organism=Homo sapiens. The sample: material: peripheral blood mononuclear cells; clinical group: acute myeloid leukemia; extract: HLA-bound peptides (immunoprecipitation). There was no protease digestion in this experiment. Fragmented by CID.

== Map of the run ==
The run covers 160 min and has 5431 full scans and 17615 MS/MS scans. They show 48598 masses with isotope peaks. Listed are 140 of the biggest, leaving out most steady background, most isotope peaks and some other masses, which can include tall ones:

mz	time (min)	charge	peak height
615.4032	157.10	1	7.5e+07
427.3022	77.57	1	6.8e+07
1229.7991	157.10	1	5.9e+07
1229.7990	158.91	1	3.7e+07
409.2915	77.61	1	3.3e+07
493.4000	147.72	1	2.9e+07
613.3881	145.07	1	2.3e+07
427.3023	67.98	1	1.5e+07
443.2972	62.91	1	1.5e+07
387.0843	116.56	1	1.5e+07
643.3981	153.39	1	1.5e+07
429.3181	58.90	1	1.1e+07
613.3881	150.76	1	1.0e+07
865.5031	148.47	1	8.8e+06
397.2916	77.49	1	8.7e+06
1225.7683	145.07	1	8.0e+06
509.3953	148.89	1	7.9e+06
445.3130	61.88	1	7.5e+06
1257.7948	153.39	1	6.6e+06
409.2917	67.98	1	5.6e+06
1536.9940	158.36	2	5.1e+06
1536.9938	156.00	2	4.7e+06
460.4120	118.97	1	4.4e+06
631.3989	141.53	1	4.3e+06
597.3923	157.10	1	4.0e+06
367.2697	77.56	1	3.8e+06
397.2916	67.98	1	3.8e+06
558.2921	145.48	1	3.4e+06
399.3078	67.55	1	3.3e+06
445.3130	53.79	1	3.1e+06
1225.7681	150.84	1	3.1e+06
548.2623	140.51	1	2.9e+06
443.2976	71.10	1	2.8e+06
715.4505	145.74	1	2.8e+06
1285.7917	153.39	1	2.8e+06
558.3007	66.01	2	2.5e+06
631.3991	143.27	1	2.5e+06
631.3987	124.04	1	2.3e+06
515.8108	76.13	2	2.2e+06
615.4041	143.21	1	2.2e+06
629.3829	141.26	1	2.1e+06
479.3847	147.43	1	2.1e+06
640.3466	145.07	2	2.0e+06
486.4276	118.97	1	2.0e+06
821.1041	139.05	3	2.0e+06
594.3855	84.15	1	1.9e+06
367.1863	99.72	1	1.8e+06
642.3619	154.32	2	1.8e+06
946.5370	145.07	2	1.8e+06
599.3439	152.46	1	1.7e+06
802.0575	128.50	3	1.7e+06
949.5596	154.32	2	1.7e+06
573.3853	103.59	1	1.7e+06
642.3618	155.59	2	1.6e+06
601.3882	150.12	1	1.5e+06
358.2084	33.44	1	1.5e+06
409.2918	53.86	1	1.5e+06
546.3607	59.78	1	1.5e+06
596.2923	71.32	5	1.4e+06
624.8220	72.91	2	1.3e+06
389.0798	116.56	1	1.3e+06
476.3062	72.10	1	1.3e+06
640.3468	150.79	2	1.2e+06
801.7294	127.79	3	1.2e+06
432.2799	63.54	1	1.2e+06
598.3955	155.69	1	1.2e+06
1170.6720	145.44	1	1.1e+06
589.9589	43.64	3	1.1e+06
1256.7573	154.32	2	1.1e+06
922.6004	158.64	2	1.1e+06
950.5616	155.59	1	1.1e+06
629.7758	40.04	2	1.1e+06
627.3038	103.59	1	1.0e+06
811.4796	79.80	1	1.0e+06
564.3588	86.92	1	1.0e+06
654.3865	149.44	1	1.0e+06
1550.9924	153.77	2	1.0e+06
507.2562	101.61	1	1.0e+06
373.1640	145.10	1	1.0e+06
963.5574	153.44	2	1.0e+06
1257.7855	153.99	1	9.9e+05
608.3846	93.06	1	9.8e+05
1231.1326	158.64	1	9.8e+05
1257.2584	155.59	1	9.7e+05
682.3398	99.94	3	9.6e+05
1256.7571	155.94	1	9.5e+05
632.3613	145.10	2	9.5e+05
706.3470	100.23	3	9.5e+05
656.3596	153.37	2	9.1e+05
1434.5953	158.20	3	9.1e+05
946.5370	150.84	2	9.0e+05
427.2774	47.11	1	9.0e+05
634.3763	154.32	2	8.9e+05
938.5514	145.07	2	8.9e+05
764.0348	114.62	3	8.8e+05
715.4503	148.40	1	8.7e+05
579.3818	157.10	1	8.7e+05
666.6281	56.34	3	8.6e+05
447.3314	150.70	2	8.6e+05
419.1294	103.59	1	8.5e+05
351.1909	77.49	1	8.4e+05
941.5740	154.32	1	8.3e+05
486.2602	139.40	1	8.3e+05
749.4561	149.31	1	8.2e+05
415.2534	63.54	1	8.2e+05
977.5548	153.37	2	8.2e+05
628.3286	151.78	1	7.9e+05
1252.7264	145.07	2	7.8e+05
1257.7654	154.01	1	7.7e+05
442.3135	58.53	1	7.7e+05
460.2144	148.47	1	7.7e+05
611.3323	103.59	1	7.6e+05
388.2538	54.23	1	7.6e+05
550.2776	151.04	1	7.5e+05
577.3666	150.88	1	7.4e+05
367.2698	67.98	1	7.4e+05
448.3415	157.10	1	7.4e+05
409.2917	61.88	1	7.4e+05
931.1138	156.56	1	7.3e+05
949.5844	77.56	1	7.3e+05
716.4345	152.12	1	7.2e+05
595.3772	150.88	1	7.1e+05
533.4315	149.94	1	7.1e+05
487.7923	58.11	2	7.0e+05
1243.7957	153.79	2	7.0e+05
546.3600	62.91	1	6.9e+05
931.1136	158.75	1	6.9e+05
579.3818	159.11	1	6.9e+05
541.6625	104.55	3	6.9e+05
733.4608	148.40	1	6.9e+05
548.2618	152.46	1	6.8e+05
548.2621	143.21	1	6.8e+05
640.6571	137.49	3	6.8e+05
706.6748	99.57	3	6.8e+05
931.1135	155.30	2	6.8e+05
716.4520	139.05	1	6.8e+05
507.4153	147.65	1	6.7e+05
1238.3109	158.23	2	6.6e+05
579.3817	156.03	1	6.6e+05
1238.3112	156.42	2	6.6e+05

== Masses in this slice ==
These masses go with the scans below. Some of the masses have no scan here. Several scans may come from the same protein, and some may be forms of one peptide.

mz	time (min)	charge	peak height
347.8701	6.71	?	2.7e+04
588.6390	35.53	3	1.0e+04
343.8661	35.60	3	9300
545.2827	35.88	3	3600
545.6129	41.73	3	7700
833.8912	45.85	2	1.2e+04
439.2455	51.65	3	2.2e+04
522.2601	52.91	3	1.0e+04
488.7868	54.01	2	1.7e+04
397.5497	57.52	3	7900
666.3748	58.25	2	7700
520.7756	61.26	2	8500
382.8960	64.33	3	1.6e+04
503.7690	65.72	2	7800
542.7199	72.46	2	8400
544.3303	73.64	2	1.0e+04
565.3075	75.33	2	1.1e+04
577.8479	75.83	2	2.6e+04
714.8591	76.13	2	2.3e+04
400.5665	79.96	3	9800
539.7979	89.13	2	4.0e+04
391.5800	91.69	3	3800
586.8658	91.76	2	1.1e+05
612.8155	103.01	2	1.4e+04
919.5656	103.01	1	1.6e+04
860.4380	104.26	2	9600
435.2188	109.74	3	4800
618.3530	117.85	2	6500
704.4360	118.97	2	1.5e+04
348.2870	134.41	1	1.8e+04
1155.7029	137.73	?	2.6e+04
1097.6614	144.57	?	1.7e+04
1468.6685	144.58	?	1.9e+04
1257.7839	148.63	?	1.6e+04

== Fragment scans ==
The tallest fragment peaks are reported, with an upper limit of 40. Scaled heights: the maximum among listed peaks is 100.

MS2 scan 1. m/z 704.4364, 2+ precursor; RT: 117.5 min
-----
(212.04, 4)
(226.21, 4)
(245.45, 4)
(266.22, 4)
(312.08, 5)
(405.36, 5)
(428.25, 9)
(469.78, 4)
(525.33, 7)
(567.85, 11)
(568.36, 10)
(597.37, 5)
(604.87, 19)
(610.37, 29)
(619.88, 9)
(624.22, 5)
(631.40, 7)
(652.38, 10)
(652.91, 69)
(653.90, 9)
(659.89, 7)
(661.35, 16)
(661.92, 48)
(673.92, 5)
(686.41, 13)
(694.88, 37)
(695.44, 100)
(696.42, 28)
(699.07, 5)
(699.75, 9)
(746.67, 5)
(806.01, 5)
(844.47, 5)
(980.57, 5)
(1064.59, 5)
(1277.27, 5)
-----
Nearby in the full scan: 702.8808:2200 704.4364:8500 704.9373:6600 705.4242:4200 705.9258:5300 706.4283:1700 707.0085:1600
Top candidate: unknown

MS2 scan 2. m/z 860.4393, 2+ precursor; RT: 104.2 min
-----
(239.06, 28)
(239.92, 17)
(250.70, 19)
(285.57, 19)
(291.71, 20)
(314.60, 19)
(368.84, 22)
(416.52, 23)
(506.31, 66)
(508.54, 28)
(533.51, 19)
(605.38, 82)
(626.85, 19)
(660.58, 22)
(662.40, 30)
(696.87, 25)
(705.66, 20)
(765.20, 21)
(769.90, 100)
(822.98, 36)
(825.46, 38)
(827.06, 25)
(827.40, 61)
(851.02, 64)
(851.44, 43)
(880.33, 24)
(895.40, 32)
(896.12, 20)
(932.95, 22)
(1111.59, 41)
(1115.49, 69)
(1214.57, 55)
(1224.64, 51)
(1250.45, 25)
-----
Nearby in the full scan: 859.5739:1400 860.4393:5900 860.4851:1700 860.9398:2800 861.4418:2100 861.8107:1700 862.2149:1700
Top candidate: HGVLVVGYGDLNGKEY - 0.90
Assignments: b5 (506.31), b6 (605.38), b7 (662.40), b14-NH3++ (696.87), b15++ (769.90), b8 (825.46), prec-H2O++ (851.44), y8 (895.40), y10 (1115.49), y11 (1214.57), b12 (1224.64)

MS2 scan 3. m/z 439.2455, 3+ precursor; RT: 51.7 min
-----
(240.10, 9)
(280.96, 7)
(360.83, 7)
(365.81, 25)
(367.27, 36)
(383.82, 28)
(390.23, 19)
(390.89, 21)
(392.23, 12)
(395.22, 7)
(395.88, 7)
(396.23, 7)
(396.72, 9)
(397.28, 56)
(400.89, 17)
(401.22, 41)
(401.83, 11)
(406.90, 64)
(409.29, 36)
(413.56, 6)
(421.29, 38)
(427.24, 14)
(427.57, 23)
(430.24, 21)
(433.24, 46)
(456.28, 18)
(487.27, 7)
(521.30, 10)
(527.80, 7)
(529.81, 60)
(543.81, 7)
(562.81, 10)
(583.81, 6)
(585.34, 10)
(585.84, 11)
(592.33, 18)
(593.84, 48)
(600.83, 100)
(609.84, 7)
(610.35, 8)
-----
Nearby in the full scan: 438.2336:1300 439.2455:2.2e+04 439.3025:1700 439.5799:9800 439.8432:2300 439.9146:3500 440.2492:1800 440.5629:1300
Top candidate: [+42.0106]-SQFKRQRINP - 0.99
Assignments: b2-H2O (240.10), y6++ (392.23), y9+++ (396.23), prec-H2O+++ (433.24), y7++ (456.28), b7++ (487.27), y8-NH3++ (521.30), y8++ (529.81), b8++ (543.81), y9-NH3++ (585.34), y9-NH3++ iso1 (585.84), b9-NH3++ (592.33), y9++ (593.84), b9++ (600.83)

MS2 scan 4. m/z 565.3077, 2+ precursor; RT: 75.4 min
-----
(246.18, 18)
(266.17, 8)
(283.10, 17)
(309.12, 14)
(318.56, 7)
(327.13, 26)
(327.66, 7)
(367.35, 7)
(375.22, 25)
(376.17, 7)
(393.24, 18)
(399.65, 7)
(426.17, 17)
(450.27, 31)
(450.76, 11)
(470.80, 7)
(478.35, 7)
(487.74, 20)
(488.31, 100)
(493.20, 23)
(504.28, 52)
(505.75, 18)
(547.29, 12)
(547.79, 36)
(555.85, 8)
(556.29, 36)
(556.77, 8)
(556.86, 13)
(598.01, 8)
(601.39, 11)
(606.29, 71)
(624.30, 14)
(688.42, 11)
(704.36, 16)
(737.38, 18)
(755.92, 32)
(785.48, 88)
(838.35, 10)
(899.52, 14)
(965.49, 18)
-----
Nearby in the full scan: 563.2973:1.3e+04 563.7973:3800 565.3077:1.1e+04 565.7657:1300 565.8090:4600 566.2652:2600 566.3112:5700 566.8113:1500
Top candidate: ETNPSILEVK - 0.99
Assignments: y2 (246.18), b3-H2O (327.13), y3 (375.22), y7++ (393.24), y8++ (450.27), y4 (488.31), y5 (601.39), b6-H2O (624.30), y6 (688.42), b7-H2O (737.38), y7 (785.48), y8 (899.52), b9-H2O (965.49)

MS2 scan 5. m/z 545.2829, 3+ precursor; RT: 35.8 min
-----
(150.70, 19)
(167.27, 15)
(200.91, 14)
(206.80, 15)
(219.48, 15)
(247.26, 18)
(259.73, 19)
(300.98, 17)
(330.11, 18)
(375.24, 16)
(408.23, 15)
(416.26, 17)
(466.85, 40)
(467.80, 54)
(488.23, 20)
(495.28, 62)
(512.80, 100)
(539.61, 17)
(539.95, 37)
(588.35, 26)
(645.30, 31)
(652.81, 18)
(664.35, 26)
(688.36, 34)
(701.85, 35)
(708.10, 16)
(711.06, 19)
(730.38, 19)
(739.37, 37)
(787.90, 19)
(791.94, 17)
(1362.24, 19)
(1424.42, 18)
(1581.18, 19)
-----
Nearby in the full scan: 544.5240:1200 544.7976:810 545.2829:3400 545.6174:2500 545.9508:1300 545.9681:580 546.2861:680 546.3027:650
Top candidate: RGTGGSESSRASGLVGR - 0.90
Assignments: b10++ (488.23), y10++ (495.28), prec-NH3+++ (539.61), y6 (588.35), b7 (645.30), b15++ (701.85), y16++ (739.37)

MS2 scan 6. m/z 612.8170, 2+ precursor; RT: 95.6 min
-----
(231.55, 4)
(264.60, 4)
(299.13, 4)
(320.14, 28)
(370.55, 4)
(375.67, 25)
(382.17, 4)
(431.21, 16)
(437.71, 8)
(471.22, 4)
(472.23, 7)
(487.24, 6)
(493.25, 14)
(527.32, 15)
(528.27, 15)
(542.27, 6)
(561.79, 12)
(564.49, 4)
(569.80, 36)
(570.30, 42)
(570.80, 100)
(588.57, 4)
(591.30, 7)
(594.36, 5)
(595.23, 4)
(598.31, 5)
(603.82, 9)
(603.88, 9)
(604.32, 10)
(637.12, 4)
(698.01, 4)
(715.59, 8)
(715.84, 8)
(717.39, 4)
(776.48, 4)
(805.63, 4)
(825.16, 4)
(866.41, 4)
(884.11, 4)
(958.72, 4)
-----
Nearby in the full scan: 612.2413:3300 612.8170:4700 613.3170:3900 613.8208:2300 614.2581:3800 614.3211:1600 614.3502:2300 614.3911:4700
Top candidate: unassigned

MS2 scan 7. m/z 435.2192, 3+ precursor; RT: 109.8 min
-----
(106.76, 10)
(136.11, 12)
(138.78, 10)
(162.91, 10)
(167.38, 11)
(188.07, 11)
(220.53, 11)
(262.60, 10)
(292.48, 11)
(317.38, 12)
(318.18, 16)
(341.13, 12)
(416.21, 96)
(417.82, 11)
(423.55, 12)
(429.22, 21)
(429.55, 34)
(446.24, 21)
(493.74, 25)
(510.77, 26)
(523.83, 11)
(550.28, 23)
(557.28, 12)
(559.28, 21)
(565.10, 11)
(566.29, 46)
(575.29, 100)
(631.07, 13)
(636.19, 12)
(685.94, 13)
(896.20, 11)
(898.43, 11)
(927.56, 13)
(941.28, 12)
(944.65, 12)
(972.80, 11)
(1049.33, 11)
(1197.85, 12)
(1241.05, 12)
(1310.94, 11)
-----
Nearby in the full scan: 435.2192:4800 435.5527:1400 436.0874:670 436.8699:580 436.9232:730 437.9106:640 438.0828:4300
Top candidate: GPEEVSHLHLW - 0.95
Assignments: y2 (318.18), y10+++ (416.21), prec-H2O+++ (429.22), prec-NH3+++ (429.55), y7++ (446.24), b9++ (493.74), y8++ (510.77), b10++ (550.28), y9-H2O++ (566.29), y9++ (575.29)

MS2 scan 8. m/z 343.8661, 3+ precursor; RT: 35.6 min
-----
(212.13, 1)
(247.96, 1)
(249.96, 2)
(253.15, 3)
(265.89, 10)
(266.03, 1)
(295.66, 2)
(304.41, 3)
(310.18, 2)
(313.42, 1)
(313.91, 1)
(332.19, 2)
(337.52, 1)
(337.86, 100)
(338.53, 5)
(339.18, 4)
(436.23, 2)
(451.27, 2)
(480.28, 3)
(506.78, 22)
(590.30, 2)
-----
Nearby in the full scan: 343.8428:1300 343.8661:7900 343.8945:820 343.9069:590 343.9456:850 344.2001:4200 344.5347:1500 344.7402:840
Top candidate: QARPPGIYK - 0.99
Assignments: y3++ (212.13), b6-NH3++ (295.66), y2 (310.18), prec-H2O+++ (337.86), b3-NH3 (339.18), b4-NH3 (436.23), y8++ (451.27), y4 (480.28), b6-NH3 (590.30)

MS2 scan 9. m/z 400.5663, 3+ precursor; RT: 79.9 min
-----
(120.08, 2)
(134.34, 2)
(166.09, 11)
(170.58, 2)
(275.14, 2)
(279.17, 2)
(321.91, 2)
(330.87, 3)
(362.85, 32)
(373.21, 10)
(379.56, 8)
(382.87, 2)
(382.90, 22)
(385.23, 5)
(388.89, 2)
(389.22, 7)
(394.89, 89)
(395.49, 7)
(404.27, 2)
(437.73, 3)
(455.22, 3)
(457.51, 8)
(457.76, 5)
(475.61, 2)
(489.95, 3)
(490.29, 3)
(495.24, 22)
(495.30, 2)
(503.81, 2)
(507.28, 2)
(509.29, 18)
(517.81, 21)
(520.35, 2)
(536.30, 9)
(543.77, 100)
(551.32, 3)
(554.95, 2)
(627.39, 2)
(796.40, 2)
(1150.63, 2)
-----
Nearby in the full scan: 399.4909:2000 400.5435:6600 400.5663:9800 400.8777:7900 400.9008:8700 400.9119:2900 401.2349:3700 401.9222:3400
Top candidate: KM[+15.9949]LKFISGIF - 0.90
Assignments: imm. F (120.08), y1 (166.09), y2 (279.17), b3 (389.22), prec-NH3+++ (394.89), b9-NH3++ (509.29), b9++ (517.81), y5 (536.30)

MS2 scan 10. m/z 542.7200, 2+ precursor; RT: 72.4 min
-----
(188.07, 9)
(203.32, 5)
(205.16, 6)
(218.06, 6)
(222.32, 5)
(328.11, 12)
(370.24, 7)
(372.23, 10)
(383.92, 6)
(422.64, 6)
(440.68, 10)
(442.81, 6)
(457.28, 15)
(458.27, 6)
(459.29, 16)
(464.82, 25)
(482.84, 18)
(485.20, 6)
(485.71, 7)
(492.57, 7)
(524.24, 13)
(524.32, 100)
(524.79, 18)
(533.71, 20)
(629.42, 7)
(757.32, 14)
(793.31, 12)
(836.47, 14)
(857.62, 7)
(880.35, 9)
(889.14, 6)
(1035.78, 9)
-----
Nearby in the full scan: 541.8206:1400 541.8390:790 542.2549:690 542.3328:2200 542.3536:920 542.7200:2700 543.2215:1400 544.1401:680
Top candidate: DPDGDGHVSW - 0.90
Assignments: b3 (328.11), b9++ (440.68), y9++ (485.20), prec-H2O++ (533.71), y7 (757.32), b8 (793.31), b9 (880.35)

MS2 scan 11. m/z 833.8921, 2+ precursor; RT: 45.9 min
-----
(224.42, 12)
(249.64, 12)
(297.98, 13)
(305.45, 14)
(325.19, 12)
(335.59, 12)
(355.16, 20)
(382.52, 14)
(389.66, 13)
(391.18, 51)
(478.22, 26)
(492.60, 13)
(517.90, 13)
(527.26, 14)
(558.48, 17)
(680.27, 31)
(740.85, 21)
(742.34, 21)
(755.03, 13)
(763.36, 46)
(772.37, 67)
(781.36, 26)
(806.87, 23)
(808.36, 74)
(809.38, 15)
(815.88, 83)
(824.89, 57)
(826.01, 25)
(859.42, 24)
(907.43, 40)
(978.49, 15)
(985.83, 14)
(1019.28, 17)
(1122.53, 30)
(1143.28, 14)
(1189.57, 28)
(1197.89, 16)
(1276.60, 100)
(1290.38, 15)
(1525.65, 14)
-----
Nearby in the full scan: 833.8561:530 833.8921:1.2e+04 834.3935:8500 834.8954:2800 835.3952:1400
Top candidate: SVEGATGSAVKSDSPSTS - 0.99
Assignments: b4-H2O (355.16), y4 (391.18), y5 (478.22), b6-H2O (527.26), y7 (680.27), y16++ (740.85), b9-H2O (742.34), b17-H2O++ (772.37), b17++ (781.36), y8 (808.36), prec-H2O++ (824.89), b10 (859.42), y9 (907.43), y10 (978.49), y12 (1122.53), b13 (1189.57), b14 (1276.60)

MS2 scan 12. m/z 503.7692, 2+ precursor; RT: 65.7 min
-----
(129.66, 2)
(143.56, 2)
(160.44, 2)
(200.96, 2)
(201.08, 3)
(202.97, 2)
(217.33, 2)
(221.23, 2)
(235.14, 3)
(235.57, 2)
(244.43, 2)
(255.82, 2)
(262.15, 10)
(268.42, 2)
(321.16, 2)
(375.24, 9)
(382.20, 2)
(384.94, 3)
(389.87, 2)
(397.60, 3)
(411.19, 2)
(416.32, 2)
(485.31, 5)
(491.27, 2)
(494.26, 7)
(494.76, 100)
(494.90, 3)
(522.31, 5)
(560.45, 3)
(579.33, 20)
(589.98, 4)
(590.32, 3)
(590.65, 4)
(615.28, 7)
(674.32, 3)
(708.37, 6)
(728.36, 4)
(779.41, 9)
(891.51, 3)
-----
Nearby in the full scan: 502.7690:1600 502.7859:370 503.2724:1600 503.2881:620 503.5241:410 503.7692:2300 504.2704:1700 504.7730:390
Top candidate: QVAEGFISR - 0.99
Assignments: y2 (262.15), y3 (375.24), b4-NH3 (411.19), prec-H2O++ (494.76), y4 (522.31), y5 (579.33), b6-NH3 (615.28), y6 (708.37), b7-NH3 (728.36), y7 (779.41)

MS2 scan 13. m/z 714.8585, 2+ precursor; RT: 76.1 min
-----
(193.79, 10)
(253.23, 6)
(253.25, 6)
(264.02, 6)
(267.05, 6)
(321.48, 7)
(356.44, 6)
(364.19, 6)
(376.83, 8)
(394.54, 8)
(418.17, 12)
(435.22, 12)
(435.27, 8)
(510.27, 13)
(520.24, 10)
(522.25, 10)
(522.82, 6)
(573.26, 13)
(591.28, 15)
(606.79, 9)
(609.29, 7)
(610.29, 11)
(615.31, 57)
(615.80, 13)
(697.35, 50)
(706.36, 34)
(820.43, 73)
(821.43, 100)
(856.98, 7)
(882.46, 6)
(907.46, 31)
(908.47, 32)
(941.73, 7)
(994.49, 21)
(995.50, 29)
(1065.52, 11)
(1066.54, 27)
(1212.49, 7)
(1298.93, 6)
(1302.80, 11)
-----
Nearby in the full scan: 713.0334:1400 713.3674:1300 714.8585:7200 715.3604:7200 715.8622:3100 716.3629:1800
Top candidate: not identified

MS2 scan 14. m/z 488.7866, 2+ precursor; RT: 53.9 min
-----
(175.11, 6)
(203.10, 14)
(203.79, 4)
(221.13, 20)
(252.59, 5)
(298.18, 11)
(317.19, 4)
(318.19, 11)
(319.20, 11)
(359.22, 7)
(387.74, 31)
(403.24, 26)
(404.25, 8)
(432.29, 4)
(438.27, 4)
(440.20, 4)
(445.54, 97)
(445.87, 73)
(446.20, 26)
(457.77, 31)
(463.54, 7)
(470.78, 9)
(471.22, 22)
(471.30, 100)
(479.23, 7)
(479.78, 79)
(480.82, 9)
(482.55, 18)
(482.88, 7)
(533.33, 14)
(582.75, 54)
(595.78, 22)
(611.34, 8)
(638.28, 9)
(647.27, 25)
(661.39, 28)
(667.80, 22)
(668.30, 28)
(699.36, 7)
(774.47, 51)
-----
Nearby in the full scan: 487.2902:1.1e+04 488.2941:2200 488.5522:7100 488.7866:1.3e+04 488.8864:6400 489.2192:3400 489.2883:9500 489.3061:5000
Top candidate: TTLQTIATK - 0.99
Assignments: a2 (175.11), b2 (203.10), b3-H2O (298.18), y3 (319.20), y7++ (387.74), y4 (432.29), y8++ (438.27), prec-H2O++ (479.78), y5 (533.33), y6 (661.39), y7 (774.47)

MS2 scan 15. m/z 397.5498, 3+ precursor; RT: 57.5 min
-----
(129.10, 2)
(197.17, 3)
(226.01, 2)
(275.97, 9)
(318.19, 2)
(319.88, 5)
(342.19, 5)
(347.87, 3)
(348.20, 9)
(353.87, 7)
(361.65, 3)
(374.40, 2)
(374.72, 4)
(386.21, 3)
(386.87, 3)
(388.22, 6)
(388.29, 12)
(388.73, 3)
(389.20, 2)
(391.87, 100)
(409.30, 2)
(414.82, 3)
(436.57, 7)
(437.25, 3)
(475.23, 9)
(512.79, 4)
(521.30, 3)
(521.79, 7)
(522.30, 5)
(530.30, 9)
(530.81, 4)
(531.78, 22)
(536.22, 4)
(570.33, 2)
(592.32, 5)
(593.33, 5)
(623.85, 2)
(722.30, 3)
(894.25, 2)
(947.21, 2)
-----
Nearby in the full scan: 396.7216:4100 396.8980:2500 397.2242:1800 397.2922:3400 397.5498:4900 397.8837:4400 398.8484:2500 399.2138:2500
Top candidate: KIVKWDRDM - 0.98
Assignments: y5++ (361.65), prec-NH3+++ (391.87), y7++ (475.23), b8-NH3++ (512.79), b8++ (521.30), y8++ (531.78), y4 (536.22), y5 (722.30)

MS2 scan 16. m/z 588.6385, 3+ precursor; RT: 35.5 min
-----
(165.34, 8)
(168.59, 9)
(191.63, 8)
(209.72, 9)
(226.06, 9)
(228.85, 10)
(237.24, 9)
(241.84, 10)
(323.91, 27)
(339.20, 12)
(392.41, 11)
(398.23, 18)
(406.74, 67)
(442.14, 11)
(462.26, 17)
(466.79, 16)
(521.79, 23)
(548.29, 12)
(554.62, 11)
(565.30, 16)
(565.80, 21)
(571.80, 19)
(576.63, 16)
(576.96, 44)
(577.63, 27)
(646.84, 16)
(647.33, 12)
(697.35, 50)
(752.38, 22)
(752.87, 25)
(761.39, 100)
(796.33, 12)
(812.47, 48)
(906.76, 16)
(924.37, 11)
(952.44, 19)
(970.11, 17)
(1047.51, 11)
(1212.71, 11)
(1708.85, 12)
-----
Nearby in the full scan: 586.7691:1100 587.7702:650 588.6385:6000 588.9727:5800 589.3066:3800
Top candidate: NKQTYSTEPNNLKAR - 0.90
Assignments: y7-NH3++ (398.23), y7++ (406.74), y8-H2O++ (462.26), y9++ (521.79), y10++ (565.30), y12++ (697.35), y13-H2O++ (752.38), y13-NH3++ (752.87), y13++ (761.39), y7 (812.47), b8 (952.44)

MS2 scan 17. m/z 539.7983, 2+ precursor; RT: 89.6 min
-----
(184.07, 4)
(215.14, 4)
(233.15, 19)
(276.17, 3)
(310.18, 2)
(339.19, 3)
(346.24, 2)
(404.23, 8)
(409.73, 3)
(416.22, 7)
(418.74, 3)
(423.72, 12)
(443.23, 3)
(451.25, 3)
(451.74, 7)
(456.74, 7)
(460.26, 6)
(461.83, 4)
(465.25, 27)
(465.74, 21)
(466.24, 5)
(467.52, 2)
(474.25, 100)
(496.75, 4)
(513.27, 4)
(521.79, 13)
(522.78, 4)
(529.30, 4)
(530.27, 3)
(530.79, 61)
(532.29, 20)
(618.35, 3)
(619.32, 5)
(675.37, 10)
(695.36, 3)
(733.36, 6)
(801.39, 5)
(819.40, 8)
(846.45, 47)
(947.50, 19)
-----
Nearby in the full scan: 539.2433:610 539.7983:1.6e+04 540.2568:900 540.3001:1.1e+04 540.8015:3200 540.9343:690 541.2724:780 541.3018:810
Top candidate: KFQGASNLTL - 0.99
Assignments: y2-H2O (215.14), y2 (233.15), b2 (276.17), y3 (346.24), b3 (404.23), int SNLT (416.22), b8++ (423.72), b9-H2O++ (465.25), b9-NH3++ (465.74), b9++ (474.25), y5-H2O (529.30), prec-H2O++ (530.79), b5 (532.29), y6 (618.35), b6 (619.32), y7 (675.37), b7 (733.36), b8 (846.45), b9 (947.50)

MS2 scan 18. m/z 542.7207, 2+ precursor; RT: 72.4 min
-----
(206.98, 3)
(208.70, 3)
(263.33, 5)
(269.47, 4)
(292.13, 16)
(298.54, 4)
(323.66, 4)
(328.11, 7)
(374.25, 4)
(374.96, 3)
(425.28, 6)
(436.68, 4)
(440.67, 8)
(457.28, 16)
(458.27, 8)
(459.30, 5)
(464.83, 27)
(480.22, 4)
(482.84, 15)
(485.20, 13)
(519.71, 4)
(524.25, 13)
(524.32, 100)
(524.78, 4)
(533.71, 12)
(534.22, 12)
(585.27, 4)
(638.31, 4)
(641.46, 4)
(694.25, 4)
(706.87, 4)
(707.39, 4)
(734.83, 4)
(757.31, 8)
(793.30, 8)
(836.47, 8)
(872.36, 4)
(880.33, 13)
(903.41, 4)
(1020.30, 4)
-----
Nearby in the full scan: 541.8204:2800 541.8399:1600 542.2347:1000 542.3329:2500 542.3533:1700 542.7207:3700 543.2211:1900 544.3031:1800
The same precursor as scan 10 and at about the same time. Shared peaks include that scan's b3, b8, b9, b9++, y7 and y9++.
Top candidate: DPDGDGHVSW - 0.99
Assignments: y2 (292.13), b3 (328.11), y8++ (436.68), b9++ (440.67), y9++ (485.20), prec-H2O++ (533.71), y5 (585.27), b7 (694.25), y7 (757.31), b8 (793.30), y8 (872.36), b9 (880.33)

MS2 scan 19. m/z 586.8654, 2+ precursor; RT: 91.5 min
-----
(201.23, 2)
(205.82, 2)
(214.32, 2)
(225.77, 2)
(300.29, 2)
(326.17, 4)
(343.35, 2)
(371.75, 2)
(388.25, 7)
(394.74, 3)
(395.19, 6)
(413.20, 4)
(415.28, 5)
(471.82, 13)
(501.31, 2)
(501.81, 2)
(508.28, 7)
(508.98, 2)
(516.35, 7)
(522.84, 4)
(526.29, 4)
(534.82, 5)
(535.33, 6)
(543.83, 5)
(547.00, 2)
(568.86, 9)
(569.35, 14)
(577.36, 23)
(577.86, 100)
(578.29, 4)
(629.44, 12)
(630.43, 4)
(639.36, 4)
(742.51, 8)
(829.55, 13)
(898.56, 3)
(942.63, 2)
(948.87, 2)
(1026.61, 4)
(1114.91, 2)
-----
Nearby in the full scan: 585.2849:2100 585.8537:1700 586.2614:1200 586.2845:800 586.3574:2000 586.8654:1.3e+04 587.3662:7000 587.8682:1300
Top candidate: EITSILLKQK - 0.90 or ETISILLKQK - 0.05
The peaks leave doubt about the order of one residue pair.
Assignments, taking the likeliest candidate: b3-H2O (326.17), b4-H2O (413.20), y7++ (415.28), y4 (516.35), b5-H2O (526.29), prec-H2O++ (577.86), y5 (629.44), b6-H2O (639.36), y6 (742.51), y7 (829.55), b8 (898.56), b9 (1026.61)

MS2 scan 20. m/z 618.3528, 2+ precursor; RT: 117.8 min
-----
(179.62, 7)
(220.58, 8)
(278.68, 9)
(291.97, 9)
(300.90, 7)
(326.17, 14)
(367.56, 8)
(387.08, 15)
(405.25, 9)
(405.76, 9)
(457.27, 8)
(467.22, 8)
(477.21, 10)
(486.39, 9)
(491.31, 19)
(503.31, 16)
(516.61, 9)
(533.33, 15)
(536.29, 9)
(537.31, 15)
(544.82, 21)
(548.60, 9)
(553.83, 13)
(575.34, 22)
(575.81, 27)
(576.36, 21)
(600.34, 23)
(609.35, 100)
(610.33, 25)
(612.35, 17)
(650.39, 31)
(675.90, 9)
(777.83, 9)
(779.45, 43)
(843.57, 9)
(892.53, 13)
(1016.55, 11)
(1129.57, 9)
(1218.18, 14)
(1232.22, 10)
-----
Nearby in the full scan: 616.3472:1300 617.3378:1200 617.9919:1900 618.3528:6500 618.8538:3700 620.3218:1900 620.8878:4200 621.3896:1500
Top candidate: ETLLEISKRF - 0.99
Assignments: b3-H2O (326.17), b4 (457.27), y8++ (503.31), y4 (537.31), y9-H2O++ (544.82), y9++ (553.83), prec-H2O++ (609.35), y5 (650.39), y6 (779.45), y7 (892.53)

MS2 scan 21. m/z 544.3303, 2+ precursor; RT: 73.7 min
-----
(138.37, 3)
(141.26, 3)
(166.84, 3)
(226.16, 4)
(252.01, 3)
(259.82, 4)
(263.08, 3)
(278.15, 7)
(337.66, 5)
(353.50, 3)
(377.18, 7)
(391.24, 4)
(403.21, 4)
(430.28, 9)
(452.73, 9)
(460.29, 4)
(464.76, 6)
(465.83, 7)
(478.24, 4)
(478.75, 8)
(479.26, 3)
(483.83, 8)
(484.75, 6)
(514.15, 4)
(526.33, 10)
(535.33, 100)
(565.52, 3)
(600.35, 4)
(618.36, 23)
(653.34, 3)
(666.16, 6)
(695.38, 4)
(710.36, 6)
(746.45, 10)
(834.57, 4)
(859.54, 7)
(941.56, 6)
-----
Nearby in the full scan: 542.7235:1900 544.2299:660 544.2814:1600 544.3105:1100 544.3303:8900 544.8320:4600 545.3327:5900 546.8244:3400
Top candidate: EVLKGGLLMK - 0.99
Assignments: y2 (278.15), y3 (391.24), y8++ (430.28), prec-H2O++ (535.33), y6 (618.36), y7 (746.45), y8 (859.54), b9 (941.56)

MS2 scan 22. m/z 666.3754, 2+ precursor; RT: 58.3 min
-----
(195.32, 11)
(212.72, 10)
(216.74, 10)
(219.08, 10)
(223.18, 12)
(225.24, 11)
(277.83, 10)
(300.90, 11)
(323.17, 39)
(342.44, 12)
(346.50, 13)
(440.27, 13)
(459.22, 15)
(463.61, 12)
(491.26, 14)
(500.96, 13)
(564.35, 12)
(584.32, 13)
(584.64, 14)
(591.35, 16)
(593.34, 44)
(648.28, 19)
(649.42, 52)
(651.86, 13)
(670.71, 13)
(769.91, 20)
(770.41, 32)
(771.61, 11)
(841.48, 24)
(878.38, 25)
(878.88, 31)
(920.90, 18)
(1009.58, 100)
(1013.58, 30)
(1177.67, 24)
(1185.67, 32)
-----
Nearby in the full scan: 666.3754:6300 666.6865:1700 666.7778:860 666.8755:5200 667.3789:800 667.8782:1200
Top candidate: GPPAPAPRVAVTAQ - 0.90
Assignments: b4 (323.17), b6 (491.26), b13-H2O++ (584.32), b13++ (593.34), y8 (841.48), y10 (1009.58), b11 (1013.58), y12 (1177.67), b13 (1185.67)

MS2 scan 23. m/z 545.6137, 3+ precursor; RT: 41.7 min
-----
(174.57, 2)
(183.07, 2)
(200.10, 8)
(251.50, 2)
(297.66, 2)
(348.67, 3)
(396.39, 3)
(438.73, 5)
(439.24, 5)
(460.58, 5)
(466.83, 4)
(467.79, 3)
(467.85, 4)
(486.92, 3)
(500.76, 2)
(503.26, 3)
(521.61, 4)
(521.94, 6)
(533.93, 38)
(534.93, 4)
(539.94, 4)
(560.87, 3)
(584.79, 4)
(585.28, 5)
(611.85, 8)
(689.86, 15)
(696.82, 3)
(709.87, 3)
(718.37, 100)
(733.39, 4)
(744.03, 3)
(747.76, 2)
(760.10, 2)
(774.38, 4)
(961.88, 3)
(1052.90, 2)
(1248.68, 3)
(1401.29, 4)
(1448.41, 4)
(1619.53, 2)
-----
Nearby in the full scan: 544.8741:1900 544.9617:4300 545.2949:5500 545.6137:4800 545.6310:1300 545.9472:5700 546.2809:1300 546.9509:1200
Top candidate: AQGPLYEQRSTQTR - 0.90
Assignments: y7++ (438.73), y7++ iso1 (439.24), y8++ (503.26), prec-NH3+++ (539.94), y9++ (584.79), y11++ (689.86), y12++ (718.37)

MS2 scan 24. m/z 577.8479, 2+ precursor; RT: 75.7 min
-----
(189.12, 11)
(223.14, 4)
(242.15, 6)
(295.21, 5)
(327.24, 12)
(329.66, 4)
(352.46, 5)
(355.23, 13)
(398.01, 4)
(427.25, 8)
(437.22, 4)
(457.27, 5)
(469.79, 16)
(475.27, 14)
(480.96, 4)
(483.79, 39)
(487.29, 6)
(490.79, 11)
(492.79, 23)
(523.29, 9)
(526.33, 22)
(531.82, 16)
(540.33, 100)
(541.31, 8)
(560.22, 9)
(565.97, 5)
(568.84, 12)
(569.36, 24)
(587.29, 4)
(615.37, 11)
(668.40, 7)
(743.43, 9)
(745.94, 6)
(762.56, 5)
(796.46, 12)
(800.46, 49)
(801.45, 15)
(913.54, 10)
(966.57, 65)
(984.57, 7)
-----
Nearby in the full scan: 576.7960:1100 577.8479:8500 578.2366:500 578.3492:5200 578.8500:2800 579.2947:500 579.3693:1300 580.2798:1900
Top candidate: VAALGQKQGILG - 0.99
Assignments: y2 (189.12), b3 (242.15), a4 (327.24), b4 (355.23), b9++ (427.25), y9++ (457.27), b10-NH3++ (475.27), b10++ (483.79), y5 (487.29), y10++ (492.79), b6-NH3 (523.29), b11-NH3++ (531.82), b11++ (540.33), prec-H2O++ (568.84), y6 (615.37), b7 (668.40), y7 (743.43), b8 (796.46), y8 (800.46), y9 (913.54), b10 (966.57), y10 (984.57)

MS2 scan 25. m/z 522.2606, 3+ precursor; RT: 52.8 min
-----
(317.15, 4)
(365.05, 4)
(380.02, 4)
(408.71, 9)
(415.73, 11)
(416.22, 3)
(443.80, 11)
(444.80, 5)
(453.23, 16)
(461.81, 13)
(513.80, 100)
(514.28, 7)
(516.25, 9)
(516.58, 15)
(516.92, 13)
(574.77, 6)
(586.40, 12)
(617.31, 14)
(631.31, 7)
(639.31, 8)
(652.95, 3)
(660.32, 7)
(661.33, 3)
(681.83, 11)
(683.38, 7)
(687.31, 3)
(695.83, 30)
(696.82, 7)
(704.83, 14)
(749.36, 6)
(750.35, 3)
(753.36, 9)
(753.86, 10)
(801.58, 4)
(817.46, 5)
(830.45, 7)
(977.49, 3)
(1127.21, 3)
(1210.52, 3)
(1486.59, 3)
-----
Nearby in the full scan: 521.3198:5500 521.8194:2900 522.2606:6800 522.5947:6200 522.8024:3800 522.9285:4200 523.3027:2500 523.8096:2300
Top candidate: RMGSVERMGSGIER - 0.99
Assignments: b7++ (408.71), y8++ (453.23), prec-H2O+++ (516.25), prec-NH3+++ (516.58), b11++ (574.77), b12++ (631.31), y12++ (639.31), b6 (660.32), b13-NH3++ (687.31), b13++ (695.83), y13++ (704.83), y7 (749.36)

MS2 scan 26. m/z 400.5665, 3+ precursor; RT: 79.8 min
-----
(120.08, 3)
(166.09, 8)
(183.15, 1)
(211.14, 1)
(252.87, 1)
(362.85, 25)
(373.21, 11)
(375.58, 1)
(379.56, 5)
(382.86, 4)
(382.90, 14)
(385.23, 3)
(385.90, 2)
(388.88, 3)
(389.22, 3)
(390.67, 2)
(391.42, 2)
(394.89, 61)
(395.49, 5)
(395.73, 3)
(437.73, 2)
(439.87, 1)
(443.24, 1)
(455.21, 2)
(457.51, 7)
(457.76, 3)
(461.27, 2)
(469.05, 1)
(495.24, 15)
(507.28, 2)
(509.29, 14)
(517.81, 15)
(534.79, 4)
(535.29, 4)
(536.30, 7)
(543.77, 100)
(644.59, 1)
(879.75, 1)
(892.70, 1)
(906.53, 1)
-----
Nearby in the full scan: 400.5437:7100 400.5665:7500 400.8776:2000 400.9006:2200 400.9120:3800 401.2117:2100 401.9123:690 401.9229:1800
Same precursor as scan 9 and at about the same time. Recurring here: scan 9's b3, b9++, y1 and y5.
Top candidate: KM[+15.9949]LKFISGIF - 0.90
Assignments: imm. F (120.08), y1 (166.09), b3 (389.22), prec-NH3+++ (394.89), b8++ (461.27), b9-NH3++ (509.29), b9++ (517.81), y5 (536.30), y8-H2O (906.53)

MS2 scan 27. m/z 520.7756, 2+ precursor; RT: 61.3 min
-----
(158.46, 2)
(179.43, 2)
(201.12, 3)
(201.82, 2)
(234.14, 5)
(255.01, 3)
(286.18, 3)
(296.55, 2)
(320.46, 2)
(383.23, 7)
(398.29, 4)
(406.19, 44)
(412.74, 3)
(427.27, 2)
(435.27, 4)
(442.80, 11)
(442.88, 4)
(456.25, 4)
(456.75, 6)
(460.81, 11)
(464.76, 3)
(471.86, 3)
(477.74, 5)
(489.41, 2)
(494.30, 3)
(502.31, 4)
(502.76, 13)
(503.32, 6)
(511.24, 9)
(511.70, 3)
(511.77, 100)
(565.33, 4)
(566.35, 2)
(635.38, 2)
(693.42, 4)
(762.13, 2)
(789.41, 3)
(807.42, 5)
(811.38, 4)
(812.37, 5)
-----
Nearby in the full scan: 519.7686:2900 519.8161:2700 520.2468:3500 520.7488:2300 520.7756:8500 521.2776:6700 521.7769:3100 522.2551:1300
Top candidate: ESMKAFISK - 0.99
Assignments: int IS (201.12), y2 (234.14), y7++ (412.74), y8++ (456.25), y4 (494.30), prec-H2O++ (511.77), y5 (565.33), y6 (693.42), b7-H2O (789.41), b7 (807.42)

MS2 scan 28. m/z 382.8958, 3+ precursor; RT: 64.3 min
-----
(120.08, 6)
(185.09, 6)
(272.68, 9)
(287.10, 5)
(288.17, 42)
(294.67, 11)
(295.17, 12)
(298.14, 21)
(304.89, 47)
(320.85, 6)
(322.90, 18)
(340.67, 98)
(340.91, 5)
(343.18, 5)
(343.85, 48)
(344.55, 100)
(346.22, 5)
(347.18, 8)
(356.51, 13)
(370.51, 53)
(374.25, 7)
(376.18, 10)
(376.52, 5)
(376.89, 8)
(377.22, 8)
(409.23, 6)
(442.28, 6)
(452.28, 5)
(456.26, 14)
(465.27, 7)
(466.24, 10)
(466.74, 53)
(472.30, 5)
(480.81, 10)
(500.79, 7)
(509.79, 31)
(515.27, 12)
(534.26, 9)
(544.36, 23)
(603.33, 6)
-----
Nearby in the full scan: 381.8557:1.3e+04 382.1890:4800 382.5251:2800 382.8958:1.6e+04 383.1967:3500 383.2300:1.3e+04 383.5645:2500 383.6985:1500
Top candidate: QKQAFGRLAK - 0.70
Assignments: imm. F (120.08), y5++ (272.68), y6++ (346.22), prec-H2O+++ (376.89), prec-NH3+++ (377.22), b4 (456.26), b8++ (465.27), b9++ (500.79), y5 (544.36), b5 (603.33)

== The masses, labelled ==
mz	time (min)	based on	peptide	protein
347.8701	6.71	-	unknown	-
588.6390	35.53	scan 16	NKQTYSTEPNNLKAR	RPL28
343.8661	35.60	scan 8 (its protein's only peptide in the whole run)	QARPPGIYK	RNGTT (rests on one peptide)
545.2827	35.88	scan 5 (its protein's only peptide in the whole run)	RGTGGSESSRASGLVGR	SUN2 (rests on one peptide)
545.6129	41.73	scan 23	AQGPLYEQRSTQTR	UBAP2L
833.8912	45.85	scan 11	SVEGATGSAVKSDSPSTS	UBAP2L
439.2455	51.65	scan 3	[+42.0106]-SQFKRQRINP	CCAR2
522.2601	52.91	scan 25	RMGSVERMGSGIER	HNRNPM
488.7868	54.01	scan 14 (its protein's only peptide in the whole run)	TTLQTIATK	CLEC12A (rests on one peptide)
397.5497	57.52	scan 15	KIVKWDRDM	B2M
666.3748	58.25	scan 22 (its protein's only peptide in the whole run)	GPPAPAPRVAVTAQ	TUBGCP2 (rests on one peptide)
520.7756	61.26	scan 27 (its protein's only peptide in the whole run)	ESMKAFISK	ECD (rests on one peptide)
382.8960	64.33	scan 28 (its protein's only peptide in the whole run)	QKQAFGRLAK (uncertain)	DHX34, if the peptide is right (rests on one peptide)
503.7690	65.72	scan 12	QVAEGFISR	CAPG
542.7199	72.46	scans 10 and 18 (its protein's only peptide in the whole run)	DPDGDGHVSW	SDF4 (rests on one peptide)
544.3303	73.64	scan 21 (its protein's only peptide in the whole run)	EVLKGGLLMK	MAP3K4 (rests on one peptide)
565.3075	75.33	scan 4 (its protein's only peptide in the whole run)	ETNPSILEVK	RAB11FIP3 (rests on one peptide)
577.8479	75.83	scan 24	VAALGQKQGILG	CCAR2
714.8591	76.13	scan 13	unknown	-
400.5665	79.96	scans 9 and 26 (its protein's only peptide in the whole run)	KM[+15.9949]LKFISGIF	AGAP2 (rests on one peptide)
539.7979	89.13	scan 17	KFQGASNLTL	DDX18
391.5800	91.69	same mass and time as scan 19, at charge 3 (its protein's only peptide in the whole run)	EITSILLKQK	HACE1 (rests on one peptide)
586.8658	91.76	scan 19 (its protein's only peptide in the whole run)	EITSILLKQK	HACE1 (rests on one peptide)
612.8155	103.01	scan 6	unknown	-
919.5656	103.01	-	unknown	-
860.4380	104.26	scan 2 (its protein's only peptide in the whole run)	HGVLVVGYGDLNGKEY	CTSS (rests on one peptide)
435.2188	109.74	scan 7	GPEEVSHLHLW	CAPG
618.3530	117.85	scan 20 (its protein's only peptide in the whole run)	ETLLEISKRF	HK2 (rests on one peptide)
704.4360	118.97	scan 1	unknown	-
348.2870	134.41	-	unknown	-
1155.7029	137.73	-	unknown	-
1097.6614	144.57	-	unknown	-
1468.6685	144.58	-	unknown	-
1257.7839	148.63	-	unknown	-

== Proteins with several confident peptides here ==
- Scans 3 and 24: 2 peptides of Cell cycle and apoptosis regulator protein 2 (CCAR2, Q8N163). These scans cover residues 2-11 and 132-143 of its 923 residues.
- Scans 7 and 12: 2 peptides of Macrophage-capping protein (CAPG, P40121). These scans cover residues 54-64 and 311-319 of its 348 residues.
- Scans 11 and 23: 2 peptides of Ubiquitin-associated protein 2-like (UBAP2L, Q14157). These scans cover residues 587-600 and 634-651 of its 1087 residues.